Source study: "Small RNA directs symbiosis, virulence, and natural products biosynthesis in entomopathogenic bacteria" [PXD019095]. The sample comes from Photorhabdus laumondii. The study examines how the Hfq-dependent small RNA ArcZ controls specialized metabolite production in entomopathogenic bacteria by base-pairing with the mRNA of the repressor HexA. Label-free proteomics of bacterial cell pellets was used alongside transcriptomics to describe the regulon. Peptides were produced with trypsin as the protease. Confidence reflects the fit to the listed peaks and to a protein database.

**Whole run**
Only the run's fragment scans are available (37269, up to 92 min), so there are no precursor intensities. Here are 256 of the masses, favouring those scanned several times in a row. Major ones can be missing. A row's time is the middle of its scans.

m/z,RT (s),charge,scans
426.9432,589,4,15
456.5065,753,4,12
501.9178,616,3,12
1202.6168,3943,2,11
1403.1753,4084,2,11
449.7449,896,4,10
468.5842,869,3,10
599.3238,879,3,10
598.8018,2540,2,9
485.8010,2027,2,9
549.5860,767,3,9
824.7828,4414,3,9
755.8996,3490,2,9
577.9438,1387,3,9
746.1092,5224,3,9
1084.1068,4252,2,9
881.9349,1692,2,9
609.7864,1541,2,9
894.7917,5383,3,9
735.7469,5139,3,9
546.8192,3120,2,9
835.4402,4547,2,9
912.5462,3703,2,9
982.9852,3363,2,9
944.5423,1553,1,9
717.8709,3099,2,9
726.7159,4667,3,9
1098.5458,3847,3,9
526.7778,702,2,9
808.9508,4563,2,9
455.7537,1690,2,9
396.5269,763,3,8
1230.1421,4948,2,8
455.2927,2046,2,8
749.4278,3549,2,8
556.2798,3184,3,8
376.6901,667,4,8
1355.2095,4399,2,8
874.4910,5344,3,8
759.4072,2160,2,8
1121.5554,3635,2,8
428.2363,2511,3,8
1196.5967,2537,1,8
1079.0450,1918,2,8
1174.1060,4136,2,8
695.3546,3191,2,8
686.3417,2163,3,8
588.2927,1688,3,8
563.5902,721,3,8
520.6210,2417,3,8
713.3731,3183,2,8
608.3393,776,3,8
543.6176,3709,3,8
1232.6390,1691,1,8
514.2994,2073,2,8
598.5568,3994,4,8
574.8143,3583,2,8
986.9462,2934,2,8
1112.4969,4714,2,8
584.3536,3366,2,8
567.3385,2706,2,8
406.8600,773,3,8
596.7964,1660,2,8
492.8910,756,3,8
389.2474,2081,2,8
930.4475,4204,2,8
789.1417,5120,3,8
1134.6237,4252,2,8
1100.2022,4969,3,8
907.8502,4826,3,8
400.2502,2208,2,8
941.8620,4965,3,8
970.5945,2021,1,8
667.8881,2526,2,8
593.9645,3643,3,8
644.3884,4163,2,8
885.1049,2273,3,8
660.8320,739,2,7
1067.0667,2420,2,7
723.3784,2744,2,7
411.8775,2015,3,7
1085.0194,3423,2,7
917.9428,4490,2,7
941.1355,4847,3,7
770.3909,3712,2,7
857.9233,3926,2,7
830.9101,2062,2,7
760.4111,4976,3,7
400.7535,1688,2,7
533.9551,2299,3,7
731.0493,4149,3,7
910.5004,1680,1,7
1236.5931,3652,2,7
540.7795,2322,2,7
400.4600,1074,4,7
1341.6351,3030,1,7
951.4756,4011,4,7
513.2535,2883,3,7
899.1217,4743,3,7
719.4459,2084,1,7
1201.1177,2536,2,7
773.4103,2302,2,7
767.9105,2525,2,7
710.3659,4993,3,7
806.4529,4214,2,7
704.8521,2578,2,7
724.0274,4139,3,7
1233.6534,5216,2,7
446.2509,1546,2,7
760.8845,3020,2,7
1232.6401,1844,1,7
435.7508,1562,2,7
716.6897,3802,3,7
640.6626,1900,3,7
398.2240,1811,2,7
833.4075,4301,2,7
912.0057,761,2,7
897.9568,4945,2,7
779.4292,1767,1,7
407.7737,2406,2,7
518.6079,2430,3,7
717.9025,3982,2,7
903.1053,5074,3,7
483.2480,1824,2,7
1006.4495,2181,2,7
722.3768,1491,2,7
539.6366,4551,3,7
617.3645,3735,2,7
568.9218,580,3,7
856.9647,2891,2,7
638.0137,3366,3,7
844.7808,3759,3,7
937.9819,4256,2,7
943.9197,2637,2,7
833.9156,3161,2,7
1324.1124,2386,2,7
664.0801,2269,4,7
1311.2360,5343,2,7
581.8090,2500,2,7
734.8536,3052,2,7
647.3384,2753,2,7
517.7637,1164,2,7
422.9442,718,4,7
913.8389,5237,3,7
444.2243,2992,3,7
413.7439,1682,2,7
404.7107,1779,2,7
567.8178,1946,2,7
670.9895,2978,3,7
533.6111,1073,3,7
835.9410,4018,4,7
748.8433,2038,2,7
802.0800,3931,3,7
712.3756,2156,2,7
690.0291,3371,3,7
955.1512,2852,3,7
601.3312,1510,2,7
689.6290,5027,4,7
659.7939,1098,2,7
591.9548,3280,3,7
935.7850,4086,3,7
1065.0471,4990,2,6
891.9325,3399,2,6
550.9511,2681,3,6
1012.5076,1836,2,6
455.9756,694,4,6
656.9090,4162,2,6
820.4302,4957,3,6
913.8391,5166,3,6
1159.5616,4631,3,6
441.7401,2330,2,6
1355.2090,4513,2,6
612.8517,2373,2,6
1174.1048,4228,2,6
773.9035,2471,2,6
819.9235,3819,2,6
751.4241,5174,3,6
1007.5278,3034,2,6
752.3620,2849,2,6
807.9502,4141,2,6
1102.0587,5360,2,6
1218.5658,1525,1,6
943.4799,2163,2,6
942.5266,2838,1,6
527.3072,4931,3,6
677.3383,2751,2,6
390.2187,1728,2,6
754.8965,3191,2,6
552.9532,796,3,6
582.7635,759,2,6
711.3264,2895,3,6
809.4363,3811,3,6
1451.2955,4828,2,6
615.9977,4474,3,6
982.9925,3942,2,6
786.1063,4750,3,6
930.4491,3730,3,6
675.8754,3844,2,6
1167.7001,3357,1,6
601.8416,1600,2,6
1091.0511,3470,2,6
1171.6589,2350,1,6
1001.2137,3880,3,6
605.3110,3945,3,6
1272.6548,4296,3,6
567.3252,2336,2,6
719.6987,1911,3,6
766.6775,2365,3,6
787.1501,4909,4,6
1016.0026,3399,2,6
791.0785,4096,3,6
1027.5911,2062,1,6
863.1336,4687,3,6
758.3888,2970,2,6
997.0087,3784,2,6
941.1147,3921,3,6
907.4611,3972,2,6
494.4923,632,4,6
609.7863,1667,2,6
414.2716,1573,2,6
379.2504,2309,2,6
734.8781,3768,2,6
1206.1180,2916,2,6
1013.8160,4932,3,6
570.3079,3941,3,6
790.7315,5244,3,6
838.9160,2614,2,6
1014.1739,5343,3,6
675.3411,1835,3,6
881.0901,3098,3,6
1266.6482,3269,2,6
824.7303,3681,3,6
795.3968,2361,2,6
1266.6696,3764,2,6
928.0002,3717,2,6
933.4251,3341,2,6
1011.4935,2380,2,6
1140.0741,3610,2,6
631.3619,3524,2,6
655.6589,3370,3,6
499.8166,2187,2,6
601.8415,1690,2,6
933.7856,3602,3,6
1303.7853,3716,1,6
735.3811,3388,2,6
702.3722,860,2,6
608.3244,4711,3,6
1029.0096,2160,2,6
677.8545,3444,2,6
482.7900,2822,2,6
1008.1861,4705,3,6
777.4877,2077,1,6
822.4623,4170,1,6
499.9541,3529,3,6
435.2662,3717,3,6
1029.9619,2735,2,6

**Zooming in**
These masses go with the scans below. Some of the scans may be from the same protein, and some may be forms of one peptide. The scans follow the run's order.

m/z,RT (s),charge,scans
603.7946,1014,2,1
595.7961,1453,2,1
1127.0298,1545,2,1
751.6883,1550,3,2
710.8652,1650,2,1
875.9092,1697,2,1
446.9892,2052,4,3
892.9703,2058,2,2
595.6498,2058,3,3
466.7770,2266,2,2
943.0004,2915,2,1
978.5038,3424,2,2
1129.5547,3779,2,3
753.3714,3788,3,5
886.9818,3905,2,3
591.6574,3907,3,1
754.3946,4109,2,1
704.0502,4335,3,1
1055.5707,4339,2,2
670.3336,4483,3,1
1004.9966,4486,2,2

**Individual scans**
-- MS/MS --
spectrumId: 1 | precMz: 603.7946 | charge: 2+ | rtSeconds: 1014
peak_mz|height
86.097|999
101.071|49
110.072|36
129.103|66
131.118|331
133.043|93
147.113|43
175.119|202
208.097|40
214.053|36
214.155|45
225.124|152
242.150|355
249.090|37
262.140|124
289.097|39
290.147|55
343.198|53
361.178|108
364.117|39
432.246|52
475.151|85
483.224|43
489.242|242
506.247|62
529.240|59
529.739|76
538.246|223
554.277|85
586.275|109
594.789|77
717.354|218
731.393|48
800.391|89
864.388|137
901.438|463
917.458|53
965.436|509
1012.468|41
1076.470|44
Peak identities: {"y1 +R": 175.119, "y2 +D": 290.147, "y4 +QA": 489.242, "y6 +DI": 717.354, "y7 +M(ox)": 864.388, "y8 +T": 965.436, "y8++": 483.224, "b2 +IQ": 242.150, "b3 +T": 343.198, "y7-CH4SO": 800.391, "y8-CH4SO": 901.438, "y9-NH3": 1076.470, "y9-H2O++": 538.246, "b2-NH3": 225.124, "a2": 214.155, "prec-H2O++": 594.789, "int. TM(ox)": 249.090, "int. TM(ox)D": 364.117, "imm L/I": 86.097, "imm Q": 101.071}
Sequence: IQTM(ox)DIQADR
P(correct): 0.99
Source protein: Protein HflC (hflC, A0A6L9JP40)

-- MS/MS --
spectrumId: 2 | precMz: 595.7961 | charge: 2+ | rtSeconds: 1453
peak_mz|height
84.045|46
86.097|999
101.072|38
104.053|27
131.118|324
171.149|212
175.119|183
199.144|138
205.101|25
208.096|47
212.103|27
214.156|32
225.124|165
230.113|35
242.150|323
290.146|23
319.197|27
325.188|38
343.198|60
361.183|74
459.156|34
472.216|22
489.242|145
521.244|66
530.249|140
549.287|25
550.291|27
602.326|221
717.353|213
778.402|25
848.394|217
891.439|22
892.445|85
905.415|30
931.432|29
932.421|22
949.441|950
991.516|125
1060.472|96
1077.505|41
Against scan 1, this peptide measures about 16.00 Da lighter. The peaks in common include scan 1's b2, b3, y1, y2, y4 and y6. Moved by the same mass: scan 1's y7 to 848.394, y8 to 949.441.
Peak identities: {"y1 +R": 175.119, "y2 +D": 290.146, "y3 +A": 361.183, "y4 +Q": 489.242, "y5 +I": 602.326, "y6 +D": 717.353, "y7 +M": 848.394, "y8 +T": 949.441, "y9 +Q": 1077.505, "b2 +IQ": 242.150, "b3 +T": 343.198, "y4-NH3": 472.216, "y8-H2O": 931.432, "y8-NH3": 932.421, "y9-NH3": 1060.472, "y9-H2O++": 530.249, "b2-NH3": 225.124, "b3-H2O": 325.188, "a2": 214.156, "int. QT-H2O": 212.103, "int. QT": 230.113, "imm Q-NH3": 84.045, "imm L/I": 86.097, "imm Q": 101.072, "imm M": 104.053}
Sequence: IQTMDIQADR
P(correct): 0.99
Source protein: Protein HflC (hflC, A0A6L9JP40)

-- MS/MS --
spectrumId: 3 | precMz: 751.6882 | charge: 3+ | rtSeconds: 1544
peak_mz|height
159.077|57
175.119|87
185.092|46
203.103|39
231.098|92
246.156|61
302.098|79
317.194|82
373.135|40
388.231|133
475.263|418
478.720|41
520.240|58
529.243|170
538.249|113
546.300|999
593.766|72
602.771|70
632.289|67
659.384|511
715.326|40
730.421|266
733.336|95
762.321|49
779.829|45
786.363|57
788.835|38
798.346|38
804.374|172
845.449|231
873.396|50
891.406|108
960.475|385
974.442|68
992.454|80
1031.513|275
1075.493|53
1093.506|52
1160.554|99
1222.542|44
Peak identities: {"y1 +R": 175.119, "y2 +A": 246.156, "y3 +A": 317.194, "y4 +A": 388.231, "y5 +S": 475.263, "y6 +A": 546.300, "y7 +I": 659.384, "y8 +A": 730.421, "y9 +D": 845.449, "y10 +D": 960.475, "y11 +A": 1031.513, "y12 +E": 1160.554, "b2 +GT": 159.077, "b6": 632.289, "b7 +T": 733.336, "b8 +A": 804.374, "b9 +S": 891.406, "b10 +T": 992.454, "b11 +T": 1093.506, "b12 +E": 1222.542, "b15++ +ADD": 762.321, "b7-H2O": 715.326, "b8-H2O": 786.363, "b9-H2O": 873.396, "b10-H2O": 974.442, "b11-H2O": 1075.493, "b11-H2O++": 538.249, "b12-H2O++": 602.771, "b16-H2O++": 788.835, "int. TT-H2O": 185.092, "int. TT": 203.103, "int. ET": 231.098, "int. ADD": 302.098, "int. ADDA": 373.135}
Sequence: GTTDKETASTTEADDAIASAAAR
P(correct): 0.99
Source protein: Protein HflC (hflC, A0A6L9JP40)

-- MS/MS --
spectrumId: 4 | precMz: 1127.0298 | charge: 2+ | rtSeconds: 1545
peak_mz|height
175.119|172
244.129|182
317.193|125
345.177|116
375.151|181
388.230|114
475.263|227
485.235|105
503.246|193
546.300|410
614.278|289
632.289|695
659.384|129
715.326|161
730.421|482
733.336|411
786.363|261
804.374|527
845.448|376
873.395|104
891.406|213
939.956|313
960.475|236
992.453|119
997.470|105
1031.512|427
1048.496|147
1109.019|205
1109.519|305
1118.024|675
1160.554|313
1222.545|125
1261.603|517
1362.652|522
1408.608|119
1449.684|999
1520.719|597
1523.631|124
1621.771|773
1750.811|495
The same neutral mass as scan 3, at another charge and at about the same time. Shared peaks include that scan's y5, y6, y7, y8, y9, y10, y11 and y12.
Peak identities: {"y1 +R": 175.119, "y3 +AA": 317.193, "y4 +A": 388.230, "y5 +S": 475.263, "y6 +A": 546.300, "y7 +I": 659.384, "y8 +A": 730.421, "y9 +D": 845.448, "y10 +D": 960.475, "y11 +A": 1031.512, "y12 +E": 1160.554, "y13 +T": 1261.603, "y14 +T": 1362.652, "y15 +S": 1449.684, "y16 +A": 1520.719, "y17 +T": 1621.771, "y18 +E": 1750.811, "y19++ +K": 939.956, "y20++ +D": 997.470, "b4": 375.151, "b5 +K": 503.246, "b6 +E": 632.289, "b7 +T": 733.336, "b8 +A": 804.374, "b9 +S": 891.406, "b10 +T": 992.453, "b12 +TE": 1222.545, "b14 +AD": 1408.608, "b15 +D": 1523.631, "b5-H2O": 485.235, "b6-H2O": 614.278, "b7-H2O": 715.326, "b8-H2O": 786.363, "b9-H2O": 873.395, "prec-H2O++": 1118.024, "int. DK": 244.129, "int. TDK": 345.177}
Sequence: GTTDKETASTTEADDAIASAAAR
P(correct): 0.99
Source protein: Protein HflC (hflC, A0A6L9JP40)

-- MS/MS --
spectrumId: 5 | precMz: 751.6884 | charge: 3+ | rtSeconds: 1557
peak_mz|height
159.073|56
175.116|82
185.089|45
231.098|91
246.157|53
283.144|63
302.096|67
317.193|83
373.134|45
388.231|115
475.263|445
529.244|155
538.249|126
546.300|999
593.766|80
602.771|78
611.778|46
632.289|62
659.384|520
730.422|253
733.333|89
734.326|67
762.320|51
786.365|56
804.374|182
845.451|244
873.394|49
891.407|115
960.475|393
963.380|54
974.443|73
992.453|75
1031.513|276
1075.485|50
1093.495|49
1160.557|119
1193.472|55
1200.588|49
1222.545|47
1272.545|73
The same precursor as scan 3 and at about the same time. The peaks in common include scan 3's y5, y6, y7, y8, y9, y10, y11 and y12.
Peak identities: {"y2 +AR": 246.157, "y3 +A": 317.193, "y4 +A": 388.231, "y5 +S": 475.263, "y6 +A": 546.300, "y7 +I": 659.384, "y8 +A": 730.422, "y9 +D": 845.451, "y10 +D": 960.475, "y11 +A": 1031.513, "y12 +E": 1160.557, "b6": 632.289, "b7 +T": 733.333, "b8 +A": 804.374, "b9 +S": 891.407, "b10 +T": 992.453, "b11 +T": 1093.495, "b12 +E": 1222.545, "b12++": 611.778, "b15++ +ADD": 762.320, "b8-H2O": 786.365, "b9-H2O": 873.394, "b10-H2O": 974.443, "b11-H2O": 1075.485, "b11-H2O++": 538.249, "b12-H2O++": 602.771, "int. AS": 159.073, "int. ET": 231.098, "int. ADD": 302.096, "int. ADDA": 373.134, "b7 M+1": 734.326}
Sequence: GTTDKETASTTEADDAIASAAAR
P(correct): 0.99
Source protein: Protein HflC (hflC, A0A6L9JP40)

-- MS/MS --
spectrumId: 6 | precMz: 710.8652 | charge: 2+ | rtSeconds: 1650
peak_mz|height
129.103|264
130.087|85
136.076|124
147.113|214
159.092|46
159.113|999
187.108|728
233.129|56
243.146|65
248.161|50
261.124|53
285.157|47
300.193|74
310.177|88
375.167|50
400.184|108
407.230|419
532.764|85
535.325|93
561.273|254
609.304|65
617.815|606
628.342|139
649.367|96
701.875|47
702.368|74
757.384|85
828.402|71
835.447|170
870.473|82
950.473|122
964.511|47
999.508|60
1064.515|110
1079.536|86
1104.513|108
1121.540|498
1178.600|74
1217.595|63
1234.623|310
Peak identities: -
Sequence: none found

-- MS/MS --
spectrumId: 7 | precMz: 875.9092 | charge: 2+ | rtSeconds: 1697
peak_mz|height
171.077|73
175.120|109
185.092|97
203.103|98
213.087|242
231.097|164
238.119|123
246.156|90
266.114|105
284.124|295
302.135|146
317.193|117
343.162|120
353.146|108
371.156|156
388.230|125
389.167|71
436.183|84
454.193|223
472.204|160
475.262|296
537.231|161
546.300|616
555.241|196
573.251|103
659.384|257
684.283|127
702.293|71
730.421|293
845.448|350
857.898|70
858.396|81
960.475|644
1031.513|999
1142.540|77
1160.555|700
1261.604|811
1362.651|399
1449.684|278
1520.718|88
Compared with scan 3, this peptide measures about 502.24 Da lighter. Shared peaks include scan 3's y5, y6, y7, y8, y9, y10, y11 and y12. Shifted by that mass: that scan's b7 to 231.097 (b2 here), b8 to 302.135 (b3 here), b9 to 389.167 (b4 here).
Peak identities: {"y1 +R": 175.120, "y2 +A": 246.156, "y3 +A": 317.193, "y4 +A": 388.230, "y5 +S": 475.262, "y6 +A": 546.300, "y7 +I": 659.384, "y8 +A": 730.421, "y9 +D": 845.448, "y10 +D": 960.475, "y11 +A": 1031.513, "y12 +E": 1160.555, "y13 +T": 1261.604, "y14 +T": 1362.651, "y15 +S": 1449.684, "y16 +A": 1520.718, "b2 +ET": 231.097, "b3 +A": 302.135, "b4 +S": 389.167, "y12-H2O": 1142.540, "b2-H2O": 213.087, "b3-H2O": 284.124, "b4-H2O": 371.156, "b5-H2O": 472.204, "b6-H2O": 573.251, "b7-H2O": 702.293, "a2": 203.103}
Sequence: ETASTTEADDAIASAAAR
P(correct): 0.99
Source protein: Protein HflC (hflC, A0A6L9JP40)

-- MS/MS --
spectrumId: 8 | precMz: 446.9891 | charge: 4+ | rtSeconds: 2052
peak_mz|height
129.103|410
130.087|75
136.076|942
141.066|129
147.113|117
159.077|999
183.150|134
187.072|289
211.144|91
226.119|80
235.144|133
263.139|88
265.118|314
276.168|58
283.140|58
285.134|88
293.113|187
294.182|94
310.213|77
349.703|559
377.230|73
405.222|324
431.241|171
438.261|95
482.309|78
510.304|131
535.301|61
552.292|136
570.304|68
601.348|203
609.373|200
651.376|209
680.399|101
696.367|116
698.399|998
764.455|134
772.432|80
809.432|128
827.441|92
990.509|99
Peak identities: {"y1 +K": 147.113, "y2 +F": 294.182, "y3 +H": 431.241, "y5 +GL": 601.348, "y6 +P": 698.399, "y6++": 349.703, "y7 +E": 827.441, "y8 +Y": 990.509, "b2 +DA": 187.072, "b7": 696.367, "y1-H2O": 129.103, "y1-NH3": 130.087, "y2-H2O": 276.168, "y7-H2O": 809.432, "y7-H2O++": 405.222, "b6-H2O++": 283.140, "a2": 159.077, "int. PI-CO": 183.150, "int. PI": 211.144, "int. VY-CO": 235.144, "int. VY": 263.139, "int. YE-CO": 265.118, "int. HF": 285.134, "int. YE": 293.113, "int. PIV": 310.213, "int. PGLHF": 552.292, "imm Y": 136.076}
Sequence: DAGNKPIVYEPGLHFK
P(correct): 0.99
Source protein: Protein HflC (hflC, A0A6L9JP40)

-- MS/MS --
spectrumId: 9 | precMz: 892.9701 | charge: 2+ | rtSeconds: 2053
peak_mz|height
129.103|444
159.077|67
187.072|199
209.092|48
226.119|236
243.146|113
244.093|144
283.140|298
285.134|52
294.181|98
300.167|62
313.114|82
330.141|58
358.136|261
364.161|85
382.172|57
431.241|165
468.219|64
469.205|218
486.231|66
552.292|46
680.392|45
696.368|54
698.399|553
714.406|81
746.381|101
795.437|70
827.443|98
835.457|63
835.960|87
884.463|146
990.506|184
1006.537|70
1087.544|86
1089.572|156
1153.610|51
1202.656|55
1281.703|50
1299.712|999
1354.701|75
The same neutral mass as scan 8, in a different charge state and at about the same time. The peaks in common include that scan's b2, b7, y2, y3, y6, y7 and y8.
Peak identities: {"y2 +FK": 294.181, "y3 +H": 431.241, "y6 +PGL": 698.399, "y7 +E": 827.443, "y8 +Y": 990.506, "y9 +V": 1089.572, "y10 +I": 1202.656, "y11 +P": 1299.712, "y12++ +K": 714.406, "y15++ +AGN": 835.457, "b2 +DA": 187.072, "b3 +G": 244.093, "b4 +N": 358.136, "b5 +K": 486.231, "b7 +PI": 696.368, "b8 +V": 795.437, "b10 +YE": 1087.544, "b13 +PGL": 1354.701, "b14++ +H": 746.381, "y1-H2O": 129.103, "y11-H2O": 1281.703, "b5-H2O": 468.219, "b5-NH3": 469.205, "a2": 159.077, "a4": 330.141, "prec-NH3++": 884.463, "int. NK": 243.146, "int. HF": 285.134, "int. GNK": 300.167, "int. PGLHF": 552.292, "y15++ M+1": 835.960}
Sequence: DAGNKPIVYEPGLHFK
P(correct): 0.99
Source protein: Protein HflC (hflC, A0A6L9JP40)

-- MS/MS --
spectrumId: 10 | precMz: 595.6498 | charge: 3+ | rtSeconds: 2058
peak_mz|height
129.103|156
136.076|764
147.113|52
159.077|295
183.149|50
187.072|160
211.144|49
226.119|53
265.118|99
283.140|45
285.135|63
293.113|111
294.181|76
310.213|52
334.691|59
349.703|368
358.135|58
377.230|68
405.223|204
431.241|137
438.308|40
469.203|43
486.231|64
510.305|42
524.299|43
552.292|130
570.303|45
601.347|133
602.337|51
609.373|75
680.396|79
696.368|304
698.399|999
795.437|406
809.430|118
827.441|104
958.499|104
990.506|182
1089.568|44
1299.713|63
The same neutral mass as scan 8, at another charge and at about the same time. The peaks in common include that scan's y1, y2, y3, y5, y6, y6++, y7 and y8.
Peak identities: {"y1 +K": 147.113, "y2 +F": 294.181, "y3 +H": 431.241, "y5 +GL": 601.347, "y6 +P": 698.399, "y6++": 349.703, "y7 +E": 827.441, "y8 +Y": 990.506, "y9 +V": 1089.568, "y11 +PI": 1299.713, "b2 +DA": 187.072, "b4 +GN": 358.135, "b5 +K": 486.231, "b7 +PI": 696.368, "b8 +V": 795.437, "b9 +Y": 958.499, "y1-H2O": 129.103, "y7-H2O": 809.430, "y7-H2O++": 405.223, "b5-NH3": 469.203, "b6-H2O++": 283.140, "a2": 159.077, "int. PI-CO": 183.149, "int. PI": 211.144, "int. YE-CO": 265.118, "int. HF": 285.135, "int. YE": 293.113, "int. PIV": 310.213, "int. KPIV": 438.308, "int. PGLHF": 552.292, "imm Y": 136.076}
Sequence: DAGNKPIVYEPGLHFK
P(correct): 0.99
Source protein: Protein HflC (hflC, A0A6L9JP40)

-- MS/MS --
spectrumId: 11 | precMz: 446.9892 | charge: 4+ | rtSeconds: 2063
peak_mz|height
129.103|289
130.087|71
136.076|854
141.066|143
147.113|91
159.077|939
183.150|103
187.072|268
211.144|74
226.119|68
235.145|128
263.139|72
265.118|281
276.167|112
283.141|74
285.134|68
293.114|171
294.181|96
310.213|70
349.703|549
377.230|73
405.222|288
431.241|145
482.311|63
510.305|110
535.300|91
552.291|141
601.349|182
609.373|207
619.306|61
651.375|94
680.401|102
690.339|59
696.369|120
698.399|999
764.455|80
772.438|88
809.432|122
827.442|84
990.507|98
Same neutral mass as scan 10, at another charge and at about the same time. Shared peaks include that scan's y1, y2, y3, y5, y6, y6++, y7 and y8.
Peak identities: {"y1 +K": 147.113, "y2 +F": 294.181, "y3 +H": 431.241, "y5 +GL": 601.349, "y6 +P": 698.399, "y6++": 349.703, "y7 +E": 827.442, "y8 +Y": 990.507, "b2 +DA": 187.072, "b7": 696.369, "y1-H2O": 129.103, "y1-NH3": 130.087, "y2-H2O": 276.167, "y7-H2O": 809.432, "y7-H2O++": 405.222, "b6-H2O++": 283.141, "a2": 159.077, "int. PI-CO": 183.150, "int. PI": 211.144, "int. VY-CO": 235.145, "int. VY": 263.139, "int. YE-CO": 265.118, "int. HF": 285.134, "int. YE": 293.114, "int. PIV": 310.213, "int. PGLHF": 552.291, "imm Y": 136.076}
Sequence: DAGNKPIVYEPGLHFK
P(correct): 0.99
Source protein: Protein HflC (hflC, A0A6L9JP40)

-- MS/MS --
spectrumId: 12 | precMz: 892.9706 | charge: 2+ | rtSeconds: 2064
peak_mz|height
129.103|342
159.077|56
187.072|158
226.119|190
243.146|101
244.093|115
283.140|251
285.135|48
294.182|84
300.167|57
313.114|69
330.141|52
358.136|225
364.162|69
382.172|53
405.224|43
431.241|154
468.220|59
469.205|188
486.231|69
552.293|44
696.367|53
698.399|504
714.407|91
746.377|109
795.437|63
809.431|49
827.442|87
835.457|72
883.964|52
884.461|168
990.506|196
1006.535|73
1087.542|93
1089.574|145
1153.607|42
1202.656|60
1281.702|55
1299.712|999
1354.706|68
Same neutral mass as scan 8, at another charge and at about the same time. Shared peaks include that scan's b2, b7, y2, y3, y6, y7 and y8.
Peak identities: {"y2 +FK": 294.182, "y3 +H": 431.241, "y6 +PGL": 698.399, "y7 +E": 827.442, "y8 +Y": 990.506, "y9 +V": 1089.574, "y10 +I": 1202.656, "y11 +P": 1299.712, "y12++ +K": 714.407, "y15++ +AGN": 835.457, "b2 +DA": 187.072, "b3 +G": 244.093, "b4 +N": 358.136, "b5 +K": 486.231, "b7 +PI": 696.367, "b8 +V": 795.437, "b10 +YE": 1087.542, "b13 +PGL": 1354.706, "b14++ +H": 746.377, "y1-H2O": 129.103, "y7-H2O": 809.431, "y11-H2O": 1281.702, "b5-H2O": 468.220, "b5-NH3": 469.205, "a2": 159.077, "a4": 330.141, "prec-H2O++": 883.964, "prec-NH3++": 884.461, "int. NK": 243.146, "int. HF": 285.135, "int. GNK": 300.167, "int. PGLH": 405.224, "int. PGLHF": 552.293}
Sequence: DAGNKPIVYEPGLHFK
P(correct): 0.99
Source protein: Protein HflC (hflC, A0A6L9JP40)

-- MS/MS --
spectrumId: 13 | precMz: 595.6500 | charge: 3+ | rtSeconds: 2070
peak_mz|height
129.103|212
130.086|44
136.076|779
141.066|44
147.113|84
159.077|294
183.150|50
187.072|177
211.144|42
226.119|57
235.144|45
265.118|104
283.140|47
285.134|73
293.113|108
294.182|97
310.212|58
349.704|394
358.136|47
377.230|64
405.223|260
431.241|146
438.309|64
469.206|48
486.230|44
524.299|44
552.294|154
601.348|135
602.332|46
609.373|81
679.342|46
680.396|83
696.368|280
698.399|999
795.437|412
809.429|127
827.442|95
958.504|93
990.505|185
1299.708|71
The same neutral mass as scan 11, at another charge and at about the same time. Recurring here: scan 11's y1, y2, y3, y5, y6, y6++, y7 and y8.
Peak identities: {"y1 +K": 147.113, "y2 +F": 294.182, "y3 +H": 431.241, "y5 +GL": 601.348, "y6 +P": 698.399, "y6++": 349.704, "y7 +E": 827.442, "y8 +Y": 990.505, "y11 +PIV": 1299.708, "b2 +DA": 187.072, "b4 +GN": 358.136, "b5 +K": 486.230, "b7 +PI": 696.368, "b8 +V": 795.437, "b9 +Y": 958.504, "y1-H2O": 129.103, "y1-NH3": 130.086, "y7-H2O": 809.429, "y7-H2O++": 405.223, "b5-NH3": 469.206, "b6-H2O++": 283.140, "b7-NH3": 679.342, "a2": 159.077, "int. PI-CO": 183.150, "int. PI": 211.144, "int. YE-CO": 265.118, "int. HF": 285.134, "int. YE": 293.113, "int. PIV": 310.212, "int. KPIV": 438.309, "int. PGLHF": 552.294, "imm Y": 136.076}
Sequence: DAGNKPIVYEPGLHFK
P(correct): 0.99
Source protein: Protein HflC (hflC, A0A6L9JP40)

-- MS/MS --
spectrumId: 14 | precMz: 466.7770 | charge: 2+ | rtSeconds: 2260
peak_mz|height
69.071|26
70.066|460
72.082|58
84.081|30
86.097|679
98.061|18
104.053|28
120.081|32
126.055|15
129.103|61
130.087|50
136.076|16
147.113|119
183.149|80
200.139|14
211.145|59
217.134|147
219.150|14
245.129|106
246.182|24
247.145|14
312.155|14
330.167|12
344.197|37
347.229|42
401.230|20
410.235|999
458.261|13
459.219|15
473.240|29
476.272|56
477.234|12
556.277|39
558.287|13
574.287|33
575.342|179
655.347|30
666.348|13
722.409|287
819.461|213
Peak identities: {"y1 +K": 147.113, "y2 +V": 246.182, "y3 +T": 347.229, "y4 +E": 476.272, "y5 +V": 575.342, "y6 +F": 722.409, "y7 +P": 819.461, "y7++": 410.235, "b2 +IP": 211.145, "y1-H2O": 129.103, "y1-NH3": 130.087, "y7-H2O++": 401.230, "a2": 183.149, "prec-NH3++": 458.261, "int. PF-CO": 217.134, "int. FV-CO": 219.150, "int. PF": 245.129, "int. FV": 247.145, "int. VET-H2O": 312.155, "int. VET": 330.167, "int. PFV": 344.197, "int. PFVE": 473.240, "int. FVET": 477.234, "int. PFVET": 574.287, "imm P": 70.066, "imm V": 72.082, "imm K-NH3": 84.081, "imm L/I": 86.097, "imm F": 120.081}
Sequence: IPFVETVK
P(correct): 0.99
Source protein: Protein HflC (hflC, A0A6L9JP40)

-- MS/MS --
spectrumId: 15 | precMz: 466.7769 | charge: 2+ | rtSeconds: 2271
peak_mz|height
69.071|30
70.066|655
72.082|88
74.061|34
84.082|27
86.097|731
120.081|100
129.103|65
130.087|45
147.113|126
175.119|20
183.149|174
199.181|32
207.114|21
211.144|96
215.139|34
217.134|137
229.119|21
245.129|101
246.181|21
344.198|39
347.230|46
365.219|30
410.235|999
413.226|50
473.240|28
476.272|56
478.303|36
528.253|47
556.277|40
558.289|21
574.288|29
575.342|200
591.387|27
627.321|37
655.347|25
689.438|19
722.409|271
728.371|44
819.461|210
The same precursor as scan 14 and at about the same time. Recurring here: scan 14's y1, y2, y3, y4, y5, y6, y7 and y7++.
Peak identities: {"y1 +K": 147.113, "y2 +V": 246.181, "y3 +T": 347.230, "y4 +E": 476.272, "y5 +V": 575.342, "y6 +F": 722.409, "y7 +P": 819.461, "y7++": 410.235, "b2 +IP": 211.144, "y1-H2O": 129.103, "y1-NH3": 130.087, "a2": 183.149, "int. PF-CO": 217.134, "int. VE": 229.119, "int. PF": 245.129, "int. PFV": 344.198, "int. PFVE": 473.240, "int. PFVET": 574.288, "imm P": 70.066, "imm V": 72.082, "imm T": 74.061, "imm K-NH3": 84.082, "imm L/I": 86.097, "imm F": 120.081}
Sequence: IPFVETVK
P(correct): 0.99
Source protein: Protein HflC (hflC, A0A6L9JP40)
Probably mixed in: PLLDSFTVDHTR [z=3] - y1 175.119, y3 413.226, y4 528.253, y5 627.321, y6 728.371

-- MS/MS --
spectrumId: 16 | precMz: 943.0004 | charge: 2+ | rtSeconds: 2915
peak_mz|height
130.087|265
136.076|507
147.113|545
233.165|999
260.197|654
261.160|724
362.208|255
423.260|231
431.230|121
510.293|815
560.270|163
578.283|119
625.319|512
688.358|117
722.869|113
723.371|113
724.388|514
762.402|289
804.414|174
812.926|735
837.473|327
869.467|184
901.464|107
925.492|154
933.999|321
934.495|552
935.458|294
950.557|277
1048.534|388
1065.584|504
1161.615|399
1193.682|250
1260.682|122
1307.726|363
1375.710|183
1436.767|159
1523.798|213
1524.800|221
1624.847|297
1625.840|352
Peak identities: {"y1 +K": 147.113, "y2 +L": 260.197, "y3 +Y": 423.260, "y4 +S": 510.293, "y5 +D": 625.319, "y6 +V": 724.388, "y7 +I": 837.473, "y8 +L": 950.557, "y9 +D": 1065.584, "y10 +K": 1193.682, "y11 +N": 1307.726, "y12 +E": 1436.767, "y13 +S": 1523.798, "y13++": 762.402, "y14 +T": 1624.847, "y14++": 812.926, "y15++ +L": 869.467, "b2 +FL": 261.160, "b3 +T": 362.208, "b5 +SE": 578.283, "b9": 1048.534, "b10 +I": 1161.615, "b11 +V": 1260.682, "b12 +D": 1375.710, "b12++": 688.358, "y1-NH3": 130.087, "b4-H2O": 431.230, "b5-H2O": 560.270, "b13-H2O++": 722.869, "a2": 233.165, "prec-H2O++": 933.999, "prec-NH3++": 934.495, "imm Y": 136.076, "b13-H2O++ M+1": 723.371, "y13 M+1": 1524.800, "y14 M+1": 1625.840}
Sequence: FLTSENKDLIVDSYLK
P(correct): 0.99
Source protein: Protein HflC (hflC, A0A6L9JP40)

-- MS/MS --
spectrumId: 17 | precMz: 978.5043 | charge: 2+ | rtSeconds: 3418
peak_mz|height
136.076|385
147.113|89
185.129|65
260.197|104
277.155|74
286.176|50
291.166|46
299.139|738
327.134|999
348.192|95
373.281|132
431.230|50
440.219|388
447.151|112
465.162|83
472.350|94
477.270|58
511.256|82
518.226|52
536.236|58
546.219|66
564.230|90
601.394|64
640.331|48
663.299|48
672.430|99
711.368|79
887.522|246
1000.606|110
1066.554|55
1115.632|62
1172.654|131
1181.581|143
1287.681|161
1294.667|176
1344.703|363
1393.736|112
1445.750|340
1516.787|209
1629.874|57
Peak identities: {"y1 +K": 147.113, "y2 +L": 260.197, "y3 +L": 373.281, "y4 +V": 472.350, "y5 +E": 601.394, "y6 +A": 672.430, "y8 +SQ": 887.522, "y9 +I": 1000.606, "y10 +D": 1115.632, "y11 +G": 1172.654, "y12 +N(deam)": 1287.681, "y13 +G": 1344.703, "y14 +T": 1445.750, "y15 +A": 1516.787, "y16 +L": 1629.874, "b2 +YY": 327.134, "b3 +L": 440.219, "b4 +A": 511.256, "a2": 299.139, "int. LA": 185.129, "int. YL": 277.155, "int. LAT": 286.176, "int. YLA": 348.192, "imm Y": 136.076}
Sequence: YYLATGN(deam)GDISQAEVLLK
P(correct): 0.99
Source protein: Protein HflC (hflC, A0A6L9JP40)

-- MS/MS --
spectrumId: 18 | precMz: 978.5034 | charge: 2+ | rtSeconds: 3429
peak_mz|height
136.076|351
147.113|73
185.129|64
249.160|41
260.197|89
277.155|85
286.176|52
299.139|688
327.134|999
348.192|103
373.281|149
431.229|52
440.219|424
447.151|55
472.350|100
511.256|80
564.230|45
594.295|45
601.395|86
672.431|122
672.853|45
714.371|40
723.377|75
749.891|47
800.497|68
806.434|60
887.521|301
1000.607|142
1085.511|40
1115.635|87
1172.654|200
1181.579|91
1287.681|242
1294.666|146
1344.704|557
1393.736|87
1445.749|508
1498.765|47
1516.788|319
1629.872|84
Same precursor as scan 17 and at about the same time. The peaks in common include that scan's y9, y10, y11, y12, y13, y14, y15 and y16.
Peak identities: {"y1 +K": 147.113, "y2 +L": 260.197, "y3 +L": 373.281, "y4 +V": 472.350, "y5 +E": 601.395, "y6 +A": 672.431, "y7 +Q": 800.497, "y8 +S": 887.521, "y9 +I": 1000.607, "y10 +D": 1115.635, "y11 +G": 1172.654, "y12 +N(deam)": 1287.681, "y13 +G": 1344.704, "y13++": 672.853, "y14 +T": 1445.749, "y14++": 723.377, "y15 +A": 1516.788, "y16 +L": 1629.872, "b2 +YY": 327.134, "b3 +L": 440.219, "b4 +A": 511.256, "y14-H2O++": 714.371, "y15-H2O": 1498.765, "y15-H2O++": 749.891, "y16-H2O++": 806.434, "b5-H2O": 594.295, "a2": 299.139, "int. LA": 185.129, "int. YL-CO": 249.160, "int. YL": 277.155, "int. LAT": 286.176, "int. YLA": 348.192, "imm Y": 136.076}
Sequence: YYLATGN(deam)GDISQAEVLLK
P(correct): 0.99
Source protein: Protein HflC (hflC, A0A6L9JP40)

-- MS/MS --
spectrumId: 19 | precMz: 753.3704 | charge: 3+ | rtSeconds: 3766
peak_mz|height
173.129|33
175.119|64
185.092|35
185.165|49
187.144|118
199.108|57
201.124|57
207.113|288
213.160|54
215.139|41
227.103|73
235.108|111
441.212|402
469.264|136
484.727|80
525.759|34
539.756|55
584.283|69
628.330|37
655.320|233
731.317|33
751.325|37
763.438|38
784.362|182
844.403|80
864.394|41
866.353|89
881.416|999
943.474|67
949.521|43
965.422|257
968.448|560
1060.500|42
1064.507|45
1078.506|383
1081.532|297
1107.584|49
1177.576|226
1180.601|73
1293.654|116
Peak identities: {"y1 +R": 175.119, "y4 +DFF": 584.283, "y5 +A": 655.320, "y6 +E": 784.362, "y7 +P": 881.416, "y7++": 441.212, "y8 +S": 968.448, "y8++": 484.727, "y9 +L": 1081.532, "y10 +V": 1180.601, "b2 +SF": 235.108, "b7": 751.325, "b8 +D": 866.353, "b9 +V": 965.422, "b10 +L": 1078.506, "b10++": 539.756, "b11 +V": 1177.576, "y7-NH3": 864.394, "y9-NH3": 1064.507, "b10-H2O": 1060.500, "a2": 207.113, "int. LS-CO": 173.129, "int. SP": 185.092, "int. VL-CO": 185.165, "int. PE-CO": 199.108, "int. LS": 201.124, "int. VL": 213.160, "int. PE": 227.103}
Sequence: SFSEDGKDVLVLSPEADFFR
P(correct): 0.99
Source protein: Protein HflC (hflC, A0A6L9JP40)

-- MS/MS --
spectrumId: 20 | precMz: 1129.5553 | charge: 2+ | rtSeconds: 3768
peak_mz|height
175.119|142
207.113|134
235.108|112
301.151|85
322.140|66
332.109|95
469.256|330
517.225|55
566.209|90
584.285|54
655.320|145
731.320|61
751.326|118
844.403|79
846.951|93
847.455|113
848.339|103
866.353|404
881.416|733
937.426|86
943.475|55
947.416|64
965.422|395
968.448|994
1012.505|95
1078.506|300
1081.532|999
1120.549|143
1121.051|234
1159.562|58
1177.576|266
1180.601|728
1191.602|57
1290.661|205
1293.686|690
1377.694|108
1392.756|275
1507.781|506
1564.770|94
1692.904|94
Same neutral mass as scan 19, in a different charge state and at about the same time. The peaks in common include that scan's b11, y1, y4, y5, y7, y8, y9 and y10.
Peak identities: {"y1 +R": 175.119, "y3 +FF": 469.256, "y4 +D": 584.285, "y5 +A": 655.320, "y7 +PE": 881.416, "y8 +S": 968.448, "y9 +L": 1081.532, "y10 +V": 1180.601, "y11 +L": 1293.686, "y12 +V": 1392.756, "y13 +D": 1507.781, "y15 +GK": 1692.904, "y15++": 846.951, "y18++ +SED": 1012.505, "b2 +SF": 235.108, "b3 +S": 322.140, "b5 +ED": 566.209, "b7 +GK": 751.326, "b8 +D": 866.353, "b9 +V": 965.422, "b10 +L": 1078.506, "b11 +V": 1177.576, "b12 +L": 1290.661, "b13 +S": 1377.694, "b8-H2O": 848.339, "b9-H2O": 947.416, "b11-H2O": 1159.562, "a2": 207.113, "a9": 937.426, "prec-H2O++": 1120.549, "int. DGK": 301.151, "int. SED": 332.109, "y15++ M+1": 847.455, "prec-H2O++ M+1": 1121.051}
Sequence: SFSEDGKDVLVLSPEADFFR
P(correct): 0.99
Source protein: Protein HflC (hflC, A0A6L9JP40)

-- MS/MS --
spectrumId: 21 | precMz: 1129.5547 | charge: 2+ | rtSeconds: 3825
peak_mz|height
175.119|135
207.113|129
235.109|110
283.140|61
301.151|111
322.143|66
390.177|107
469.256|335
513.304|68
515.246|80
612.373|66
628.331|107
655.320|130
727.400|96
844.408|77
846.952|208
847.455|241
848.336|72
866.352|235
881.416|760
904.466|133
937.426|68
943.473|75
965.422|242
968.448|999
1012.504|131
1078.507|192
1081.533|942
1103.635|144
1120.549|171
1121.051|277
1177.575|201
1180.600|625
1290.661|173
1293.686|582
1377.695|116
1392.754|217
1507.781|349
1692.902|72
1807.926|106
The same precursor as scan 20. Shared peaks include that scan's y9, y10, y11, y12, y13, y15, y15++ and y18++.
Peak identities: {"y1 +R": 175.119, "y3 +FF": 469.256, "y5 +AD": 655.320, "y7 +PE": 881.416, "y8 +S": 968.448, "y9 +L": 1081.533, "y10 +V": 1180.600, "y11 +L": 1293.686, "y12 +V": 1392.754, "y13 +D": 1507.781, "y15 +GK": 1692.902, "y15++": 846.952, "y16 +D": 1807.926, "y16++": 904.466, "y18++ +SE": 1012.504, "b2 +SF": 235.109, "b3 +S": 322.143, "b8": 866.352, "b9 +V": 965.422, "b10 +L": 1078.507, "b11 +V": 1177.575, "b12 +L": 1290.661, "b13 +S": 1377.695, "b8-H2O": 848.336, "a2": 207.113, "a9": 937.426, "prec-H2O++": 1120.549, "prec-NH3++": 1121.051, "int. DGK": 301.151, "y15++ M+1": 847.455}
Sequence: SFSEDGKDVLVLSPEADFFR
P(correct): 0.99
Source protein: Protein HflC (hflC, A0A6L9JP40)

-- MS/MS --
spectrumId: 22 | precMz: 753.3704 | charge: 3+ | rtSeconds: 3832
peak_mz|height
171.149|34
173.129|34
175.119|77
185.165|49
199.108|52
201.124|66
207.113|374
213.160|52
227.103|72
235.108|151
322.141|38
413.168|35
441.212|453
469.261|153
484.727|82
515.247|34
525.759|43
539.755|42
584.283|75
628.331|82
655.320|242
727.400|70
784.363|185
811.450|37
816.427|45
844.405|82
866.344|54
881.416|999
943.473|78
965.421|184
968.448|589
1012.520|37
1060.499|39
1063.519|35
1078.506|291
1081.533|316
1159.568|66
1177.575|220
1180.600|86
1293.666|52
The same precursor as scan 19. Recurring here: scan 19's y5, y6, y7, y7++, y8, y8++, y9 and y10.
Peak identities: {"y1 +R": 175.119, "y3 +FF": 469.261, "y4 +D": 584.283, "y5 +A": 655.320, "y6 +E": 784.363, "y7 +P": 881.416, "y7++": 441.212, "y8 +S": 968.448, "y8++": 484.727, "y9 +L": 1081.533, "y10 +V": 1180.600, "b2 +SF": 235.108, "b3 +S": 322.141, "b9": 965.421, "b10 +L": 1078.506, "b10++": 539.755, "b11 +V": 1177.575, "y9-H2O": 1063.519, "b10-H2O": 1060.499, "b11-H2O": 1159.568, "a2": 207.113, "int. LS-CO": 173.129, "int. VL-CO": 185.165, "int. PE-CO": 199.108, "int. LS": 201.124, "int. VL": 213.160, "int. PE": 227.103, "int. PEAD": 413.168}
Sequence: SFSEDGKDVLVLSPEADFFR
P(correct): 0.99
Source protein: Protein HflC (hflC, A0A6L9JP40)

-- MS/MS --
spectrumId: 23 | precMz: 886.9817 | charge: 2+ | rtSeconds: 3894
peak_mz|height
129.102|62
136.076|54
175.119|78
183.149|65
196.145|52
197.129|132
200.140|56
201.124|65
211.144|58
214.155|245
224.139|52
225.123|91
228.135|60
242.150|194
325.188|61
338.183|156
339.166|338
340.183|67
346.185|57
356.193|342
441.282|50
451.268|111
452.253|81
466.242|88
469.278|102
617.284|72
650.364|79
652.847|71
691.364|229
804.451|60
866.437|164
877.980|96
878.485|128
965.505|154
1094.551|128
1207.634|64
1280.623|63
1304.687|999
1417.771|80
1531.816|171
Peak identities: {"y1 +R": 175.119, "y3 +YQ": 466.242, "y5 +AI": 650.364, "y7 +SE": 866.437, "y8 +V": 965.505, "y9 +E": 1094.551, "y10 +L": 1207.634, "y11 +P": 1304.687, "y11++": 652.847, "y12 +L": 1417.771, "y13 +N": 1531.816, "b2 +QI": 242.150, "b3 +N": 356.193, "b4 +L": 469.278, "b2-H2O": 224.139, "b2-NH3": 225.123, "b3-H2O": 338.183, "b3-NH3": 339.166, "b4-H2O": 451.268, "b4-NH3": 452.253, "a2": 214.155, "a4": 441.282, "prec-H2O++": 877.980, "int. LP-CO": 183.149, "int. IN-CO": 200.140, "int. LP": 211.144, "int. IN": 228.135, "int. NLP": 325.188, "int. PLE": 340.183, "imm Y": 136.076, "prec-H2O++ M+1": 878.485}
Sequence: QINLPLEVSEAIYQR
P(correct): 0.99
Source protein: Protein HflC (hflC, A0A6L9JP40)

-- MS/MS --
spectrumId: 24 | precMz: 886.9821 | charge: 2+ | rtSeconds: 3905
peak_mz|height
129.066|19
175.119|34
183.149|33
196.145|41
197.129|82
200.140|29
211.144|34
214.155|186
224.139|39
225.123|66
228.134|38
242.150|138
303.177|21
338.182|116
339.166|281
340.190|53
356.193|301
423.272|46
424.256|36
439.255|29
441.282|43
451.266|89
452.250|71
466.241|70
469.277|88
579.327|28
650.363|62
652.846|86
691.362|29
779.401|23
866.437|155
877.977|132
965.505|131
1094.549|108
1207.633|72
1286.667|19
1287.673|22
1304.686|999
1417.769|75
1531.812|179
The same precursor as scan 23 and at about the same time. The peaks in common include scan 23's y7, y8, y9, y10, y11, y11++, y12 and y13.
Peak identities: {"y1 +R": 175.119, "y2 +Q": 303.177, "y3 +Y": 466.241, "y4 +I": 579.327, "y5 +A": 650.363, "y6 +E": 779.401, "y7 +S": 866.437, "y8 +V": 965.505, "y9 +E": 1094.549, "y10 +L": 1207.633, "y11 +P": 1304.686, "y11++": 652.846, "y12 +L": 1417.769, "y13 +N": 1531.812, "b2 +QI": 242.150, "b3 +N": 356.193, "b4 +L": 469.277, "y11-H2O": 1286.667, "b2-H2O": 224.139, "b2-NH3": 225.123, "b3-H2O": 338.182, "b3-NH3": 339.166, "b4-H2O": 451.266, "b4-NH3": 452.250, "a2": 214.155, "a4": 441.282, "prec-H2O++": 877.977, "int. LP-CO": 183.149, "int. IN-CO": 200.140, "int. LP": 211.144, "int. IN": 228.134, "int. PLE": 340.190, "int. PLEV": 439.255, "y11-H2O M+1": 1287.673}
Sequence: QINLPLEVSEAIYQR
P(correct): 0.99
Source protein: Protein HflC (hflC, A0A6L9JP40)

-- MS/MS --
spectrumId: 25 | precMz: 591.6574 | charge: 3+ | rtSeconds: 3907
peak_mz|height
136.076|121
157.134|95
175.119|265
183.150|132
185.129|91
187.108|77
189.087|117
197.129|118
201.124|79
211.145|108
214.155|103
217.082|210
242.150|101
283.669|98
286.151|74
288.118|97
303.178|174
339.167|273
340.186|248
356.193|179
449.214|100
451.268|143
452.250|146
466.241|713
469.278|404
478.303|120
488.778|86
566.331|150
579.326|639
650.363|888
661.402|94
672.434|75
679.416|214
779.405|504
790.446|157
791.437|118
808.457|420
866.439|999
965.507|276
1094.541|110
Same neutral mass as scan 24, in a different charge state and at about the same time. Shared peaks include that scan's y2, y3, y4, y5, y6, y7, y8 and y9.
Peak identities: {"y1 +R": 175.119, "y2 +Q": 303.178, "y3 +Y": 466.241, "y4 +I": 579.326, "y5 +A": 650.363, "y6 +E": 779.405, "y7 +S": 866.439, "y8 +V": 965.507, "y9 +E": 1094.541, "b2 +QI": 242.150, "b3 +N": 356.193, "b4 +L": 469.278, "b5 +P": 566.331, "b6 +L": 679.416, "b7 +E": 808.457, "y2-NH3": 286.151, "y3-NH3": 449.214, "b3-NH3": 339.167, "b4-H2O": 451.268, "b4-NH3": 452.250, "b6-H2O": 661.402, "b7-H2O": 790.446, "b7-NH3": 791.437, "a2": 214.155, "int. AI-CO": 157.134, "int. LP-CO": 183.150, "int. AI": 185.129, "int. VS": 187.108, "int. SE-CO": 189.087, "int. LP": 211.145, "int. SE": 217.082, "int. SEA": 288.118, "int. PLE": 340.186, "imm Y": 136.076}
Sequence: QINLPLEVSEAIYQR
P(correct): 0.99
Source protein: Protein HflC (hflC, A0A6L9JP40)

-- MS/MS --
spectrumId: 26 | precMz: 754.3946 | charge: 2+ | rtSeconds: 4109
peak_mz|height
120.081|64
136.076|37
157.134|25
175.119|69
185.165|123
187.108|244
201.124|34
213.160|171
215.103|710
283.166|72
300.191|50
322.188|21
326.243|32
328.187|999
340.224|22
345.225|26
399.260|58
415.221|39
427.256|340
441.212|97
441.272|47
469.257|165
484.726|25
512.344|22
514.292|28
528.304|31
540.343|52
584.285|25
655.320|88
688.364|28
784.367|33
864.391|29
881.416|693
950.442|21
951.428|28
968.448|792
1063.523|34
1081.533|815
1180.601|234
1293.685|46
Relative to scan 19, this peptide measures about 750.31 Da lighter. Recurring here: that scan's y5, y6, y7, y7++, y8, y8++, y9 and y10. Moved by the same mass: that scan's b9 to 215.103 (b2 here), b10 to 328.187 (b3 here), b11 to 427.256 (b4 here).
Peak identities: {"y1 +R": 175.119, "y2 +F": 322.188, "y3 +F": 469.257, "y4 +D": 584.285, "y5 +A": 655.320, "y6 +E": 784.367, "y7 +P": 881.416, "y7++": 441.212, "y8 +S": 968.448, "y8++": 484.726, "y9 +L": 1081.533, "y10 +V": 1180.601, "y11 +L": 1293.685, "b2 +DV": 215.103, "b3 +L": 328.187, "b4 +V": 427.256, "b5 +L": 540.343, "y7-NH3": 864.391, "y8-H2O": 950.442, "y8-NH3": 951.428, "y9-H2O": 1063.523, "y12-NH3++": 688.364, "a2": 187.108, "a3": 300.191, "a4": 399.260, "a5": 512.344, "int. VL-CO": 185.165, "int. LS": 201.124, "int. VL": 213.160, "int. LVL": 326.243, "imm F": 120.081}
Sequence: DVLVLSPEADFFR
P(correct): 0.99
Source protein: Protein HflC (hflC, A0A6L9JP40)

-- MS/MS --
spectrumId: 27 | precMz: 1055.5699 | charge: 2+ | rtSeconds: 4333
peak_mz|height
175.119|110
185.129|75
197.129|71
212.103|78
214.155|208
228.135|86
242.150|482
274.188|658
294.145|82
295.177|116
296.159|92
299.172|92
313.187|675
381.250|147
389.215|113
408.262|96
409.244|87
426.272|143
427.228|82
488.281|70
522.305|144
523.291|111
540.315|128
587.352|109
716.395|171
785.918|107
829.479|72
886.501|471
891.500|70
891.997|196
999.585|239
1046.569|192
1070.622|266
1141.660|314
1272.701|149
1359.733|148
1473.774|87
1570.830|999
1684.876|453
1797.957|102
Peak identities: {"y1 +R": 175.119, "y2 +V": 274.188, "y3 +D": 389.215, "y4 +V": 488.281, "y5 +V": 587.352, "y6 +E": 716.395, "y7 +I": 829.479, "y8 +G": 886.501, "y9 +L": 999.585, "y10 +A": 1070.622, "y11 +A": 1141.660, "y12 +M": 1272.701, "y13 +S": 1359.733, "y14 +N": 1473.774, "y15 +P": 1570.830, "y15++": 785.918, "y16 +N": 1684.876, "y17 +I": 1797.957, "b2 +QL": 242.150, "b3 +A": 313.187, "b4 +I": 426.272, "b5 +N": 540.315, "b3-H2O": 295.177, "b3-NH3": 296.159, "b4-H2O": 408.262, "b4-NH3": 409.244, "b5-H2O": 522.305, "b5-NH3": 523.291, "a2": 214.155, "prec-H2O++": 1046.569, "int. LA": 185.129, "int. NP": 212.103, "int. IN": 228.135, "int. AIN": 299.172}
Sequence: QLAINPNSMAALGIEVVDVR
P(correct): 0.99
Source protein: Protein HflC (hflC, A0A6L9JP40)

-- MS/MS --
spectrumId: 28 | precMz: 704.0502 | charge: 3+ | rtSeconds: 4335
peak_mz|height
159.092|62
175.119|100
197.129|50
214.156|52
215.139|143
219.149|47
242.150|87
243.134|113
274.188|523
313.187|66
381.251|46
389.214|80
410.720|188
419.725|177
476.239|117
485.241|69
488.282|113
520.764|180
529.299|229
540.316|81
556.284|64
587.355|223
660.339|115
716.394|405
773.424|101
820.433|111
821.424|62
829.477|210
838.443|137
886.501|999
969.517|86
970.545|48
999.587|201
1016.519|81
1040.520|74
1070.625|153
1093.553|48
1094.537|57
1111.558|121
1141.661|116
Same neutral mass as scan 27, in a different charge state and at about the same time. The peaks in common include scan 27's y4, y5, y6, y7, y8, y9, y10 and y11.
Peak identities: {"y1 +R": 175.119, "y2 +V": 274.188, "y3 +D": 389.214, "y4 +V": 488.282, "y5 +V": 587.355, "y6 +E": 716.394, "y7 +I": 829.477, "y8 +G": 886.501, "y9 +L": 999.587, "y10 +A": 1070.625, "y11 +A": 1141.661, "b2 +QL": 242.150, "b3 +A": 313.187, "b5 +IN": 540.316, "b8 +PNS": 838.443, "b10 +MA": 1040.520, "b11 +A": 1111.558, "b8-H2O": 820.433, "b8-NH3": 821.424, "b11-H2O": 1093.553, "b11-NH3": 1094.537, "a2": 214.156}
Sequence: QLAINPNSMAALGIEVVDVR
P(correct): 0.99
Source protein: Protein HflC (hflC, A0A6L9JP40)
Probably mixed in: ELFGWIMPGIDK [z=2] - b2 243.134, y5 529.299, y6 660.339, y7 773.424, y9 1016.519

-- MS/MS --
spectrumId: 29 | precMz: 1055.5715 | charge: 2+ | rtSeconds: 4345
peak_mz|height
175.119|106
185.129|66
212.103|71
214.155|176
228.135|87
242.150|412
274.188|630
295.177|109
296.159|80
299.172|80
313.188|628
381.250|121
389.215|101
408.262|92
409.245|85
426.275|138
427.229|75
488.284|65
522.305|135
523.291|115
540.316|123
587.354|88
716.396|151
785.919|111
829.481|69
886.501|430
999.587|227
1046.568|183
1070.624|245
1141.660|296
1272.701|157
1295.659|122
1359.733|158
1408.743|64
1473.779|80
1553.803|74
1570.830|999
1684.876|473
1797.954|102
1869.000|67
The same neutral mass as scan 28, in a different charge state and at about the same time. Recurring here: scan 28's y4, y5, y6, y7, y8, y9, y10 and y11.
Peak identities: {"y1 +R": 175.119, "y2 +V": 274.188, "y3 +D": 389.215, "y4 +V": 488.284, "y5 +V": 587.354, "y6 +E": 716.396, "y7 +I": 829.481, "y8 +G": 886.501, "y9 +L": 999.587, "y10 +A": 1070.624, "y11 +A": 1141.660, "y12 +M": 1272.701, "y13 +S": 1359.733, "y14 +N": 1473.779, "y15 +P": 1570.830, "y15++": 785.919, "y16 +N": 1684.876, "y17 +I": 1797.954, "y18 +A": 1869.000, "b2 +QL": 242.150, "b3 +A": 313.188, "b4 +I": 426.275, "b5 +N": 540.316, "y15-NH3": 1553.803, "b3-H2O": 295.177, "b3-NH3": 296.159, "b4-H2O": 408.262, "b4-NH3": 409.245, "b5-H2O": 522.305, "b5-NH3": 523.291, "a2": 214.155, "prec-H2O++": 1046.568, "int. LA": 185.129, "int. NP": 212.103, "int. IN": 228.135, "int. AIN": 299.172}
Sequence: QLAINPNSMAALGIEVVDVR
P(correct): 0.99
Source protein: Protein HflC (hflC, A0A6L9JP40)

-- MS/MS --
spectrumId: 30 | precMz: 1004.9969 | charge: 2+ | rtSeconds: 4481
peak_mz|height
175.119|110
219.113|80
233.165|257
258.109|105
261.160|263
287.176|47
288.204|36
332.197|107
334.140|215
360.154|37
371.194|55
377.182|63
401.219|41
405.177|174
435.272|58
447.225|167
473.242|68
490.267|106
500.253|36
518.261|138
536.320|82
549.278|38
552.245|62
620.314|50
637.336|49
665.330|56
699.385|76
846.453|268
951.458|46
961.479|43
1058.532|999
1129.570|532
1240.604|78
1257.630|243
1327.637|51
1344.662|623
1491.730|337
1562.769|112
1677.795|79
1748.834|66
Peak identities: {"y1 +R": 175.119, "y2 +I": 288.204, "y3 +F": 435.272, "y4 +T": 536.320, "y5 +Y": 699.385, "y6 +F": 846.453, "y7 +D": 961.479, "y8 +P": 1058.532, "y9 +A": 1129.570, "y10 +Q": 1257.630, "y11 +S": 1344.662, "y12 +F": 1491.730, "y13 +A": 1562.769, "y14 +D": 1677.795, "y15 +A": 1748.834, "b2 +LF": 261.160, "b3 +A": 332.197, "b4 +D": 447.225, "b5 +A": 518.261, "b6 +F": 665.330, "b9 +SQA": 951.458, "y10-NH3": 1240.604, "y10-H2O++": 620.314, "y11-NH3": 1327.637, "b5-H2O": 500.253, "a2": 233.165, "a5": 490.267, "a6": 637.336, "int. FA": 219.113, "int. ADA": 258.109, "int. FAD": 334.140, "int. PDF": 360.154, "int. FADA": 405.177}
Sequence: LFADAFSQAPDFYTFIR
P(correct): 0.99
Source protein: Protein HflC (hflC, A0A6L9JP40)

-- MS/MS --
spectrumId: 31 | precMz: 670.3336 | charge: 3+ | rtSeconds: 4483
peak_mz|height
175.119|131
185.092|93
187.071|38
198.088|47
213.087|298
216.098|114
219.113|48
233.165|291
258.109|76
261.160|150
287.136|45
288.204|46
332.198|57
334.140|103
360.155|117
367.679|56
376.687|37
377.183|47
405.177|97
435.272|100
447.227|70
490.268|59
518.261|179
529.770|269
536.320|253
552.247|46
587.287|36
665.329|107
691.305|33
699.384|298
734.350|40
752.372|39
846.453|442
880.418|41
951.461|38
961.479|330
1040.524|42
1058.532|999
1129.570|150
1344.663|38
Same neutral mass as scan 30, in a different charge state and at about the same time. Recurring here: that scan's y3, y4, y5, y6, y7, y8, y9 and y11.
Peak identities: {"y1 +R": 175.119, "y2 +I": 288.204, "y3 +F": 435.272, "y4 +T": 536.320, "y5 +Y": 699.384, "y6 +F": 846.453, "y7 +D": 961.479, "y8 +P": 1058.532, "y8++": 529.770, "y9 +A": 1129.570, "y11 +SQ": 1344.663, "b2 +LF": 261.160, "b3 +A": 332.198, "b4 +D": 447.227, "b5 +A": 518.261, "b6 +F": 665.329, "b8 +SQ": 880.418, "b9 +A": 951.461, "y8-H2O": 1040.524, "b7-H2O": 734.350, "a2": 233.165, "a5": 490.268, "int. PD-CO": 185.092, "int. AD": 187.071, "int. SQ-H2O": 198.088, "int. PD": 213.087, "int. SQ": 216.098, "int. FA": 219.113, "int. ADA": 258.109, "int. SQA": 287.136, "int. FAD": 334.140, "int. PDF": 360.155, "int. FADA": 405.177}
Sequence: LFADAFSQAPDFYTFIR
P(correct): 0.99
Source protein: Protein HflC (hflC, A0A6L9JP40)

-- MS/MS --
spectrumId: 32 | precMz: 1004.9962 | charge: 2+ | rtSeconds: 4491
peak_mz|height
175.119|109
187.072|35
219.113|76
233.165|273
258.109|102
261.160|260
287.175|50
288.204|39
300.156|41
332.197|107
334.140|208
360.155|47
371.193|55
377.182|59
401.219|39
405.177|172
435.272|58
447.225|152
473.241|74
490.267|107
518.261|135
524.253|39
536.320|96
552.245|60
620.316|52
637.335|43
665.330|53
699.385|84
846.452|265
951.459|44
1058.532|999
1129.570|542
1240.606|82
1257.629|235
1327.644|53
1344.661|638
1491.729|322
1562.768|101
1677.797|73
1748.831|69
The same neutral mass as scan 31, in a different charge state and at about the same time. Shared peaks include scan 31's y2, y3, y4, y5, y6, y8, y9 and y11.
Peak identities: {"y1 +R": 175.119, "y2 +I": 288.204, "y3 +F": 435.272, "y4 +T": 536.320, "y5 +Y": 699.385, "y6 +F": 846.452, "y8 +PD": 1058.532, "y9 +A": 1129.570, "y10 +Q": 1257.629, "y11 +S": 1344.661, "y12 +F": 1491.729, "y13 +A": 1562.768, "y14 +D": 1677.797, "y15 +A": 1748.831, "b2 +LF": 261.160, "b3 +A": 332.197, "b4 +D": 447.225, "b5 +A": 518.261, "b6 +F": 665.330, "b9 +SQA": 951.459, "y10-NH3": 1240.606, "y10-H2O++": 620.316, "y11-NH3": 1327.644, "a2": 233.165, "a5": 490.267, "a6": 637.335, "int. AD": 187.072, "int. FA": 219.113, "int. ADA": 258.109, "int. FAD": 334.140, "int. PDF": 360.155, "int. FADA": 405.177}
Sequence: LFADAFSQAPDFYTFIR
P(correct): 0.99
Source protein: Protein HflC (hflC, A0A6L9JP40)

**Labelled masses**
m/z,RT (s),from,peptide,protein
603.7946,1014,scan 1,IQTM(ox)DIQADR,hflC
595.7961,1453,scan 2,IQTMDIQADR,hflC
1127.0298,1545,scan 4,GTTDKETASTTEADDAIASAAAR,hflC
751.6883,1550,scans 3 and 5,GTTDKETASTTEADDAIASAAAR,hflC
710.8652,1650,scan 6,no label,-
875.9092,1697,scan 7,ETASTTEADDAIASAAAR,hflC
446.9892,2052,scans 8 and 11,DAGNKPIVYEPGLHFK,hflC
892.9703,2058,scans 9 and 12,DAGNKPIVYEPGLHFK,hflC
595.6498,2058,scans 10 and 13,DAGNKPIVYEPGLHFK,hflC
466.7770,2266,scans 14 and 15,IPFVETVK,hflC
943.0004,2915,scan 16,FLTSENKDLIVDSYLK,hflC
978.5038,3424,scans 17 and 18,YYLATGN(deam)GDISQAEVLLK,hflC
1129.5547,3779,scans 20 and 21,SFSEDGKDVLVLSPEADFFR,hflC
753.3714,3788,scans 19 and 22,SFSEDGKDVLVLSPEADFFR,hflC
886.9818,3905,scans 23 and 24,QINLPLEVSEAIYQR,hflC
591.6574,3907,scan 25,QINLPLEVSEAIYQR,hflC
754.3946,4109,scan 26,DVLVLSPEADFFR,hflC
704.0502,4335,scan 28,QLAINPNSMAALGIEVVDVR,hflC
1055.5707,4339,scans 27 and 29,QLAINPNSMAALGIEVVDVR,hflC
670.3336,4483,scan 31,LFADAFSQAPDFYTFIR,hflC
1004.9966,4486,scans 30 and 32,LFADAFSQAPDFYTFIR,hflC

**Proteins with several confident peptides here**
- Scans 1, 2, 3, 4, 5, 7, 8, 9, 10, 11, 12, 13, 14, 15, 16, 17, 18, 19, 20, 21, 22, 23, 24, 25, 26, 27, 28, 29, 30, 31 and 32: 12 peptides of Protein HflC (hflC, A0A6L9JP40). These scans cover residues 40-63, 69-94, 103-120, 158-180, 189-208, 211-225, 281-297 and 305-324 of its 336 residues.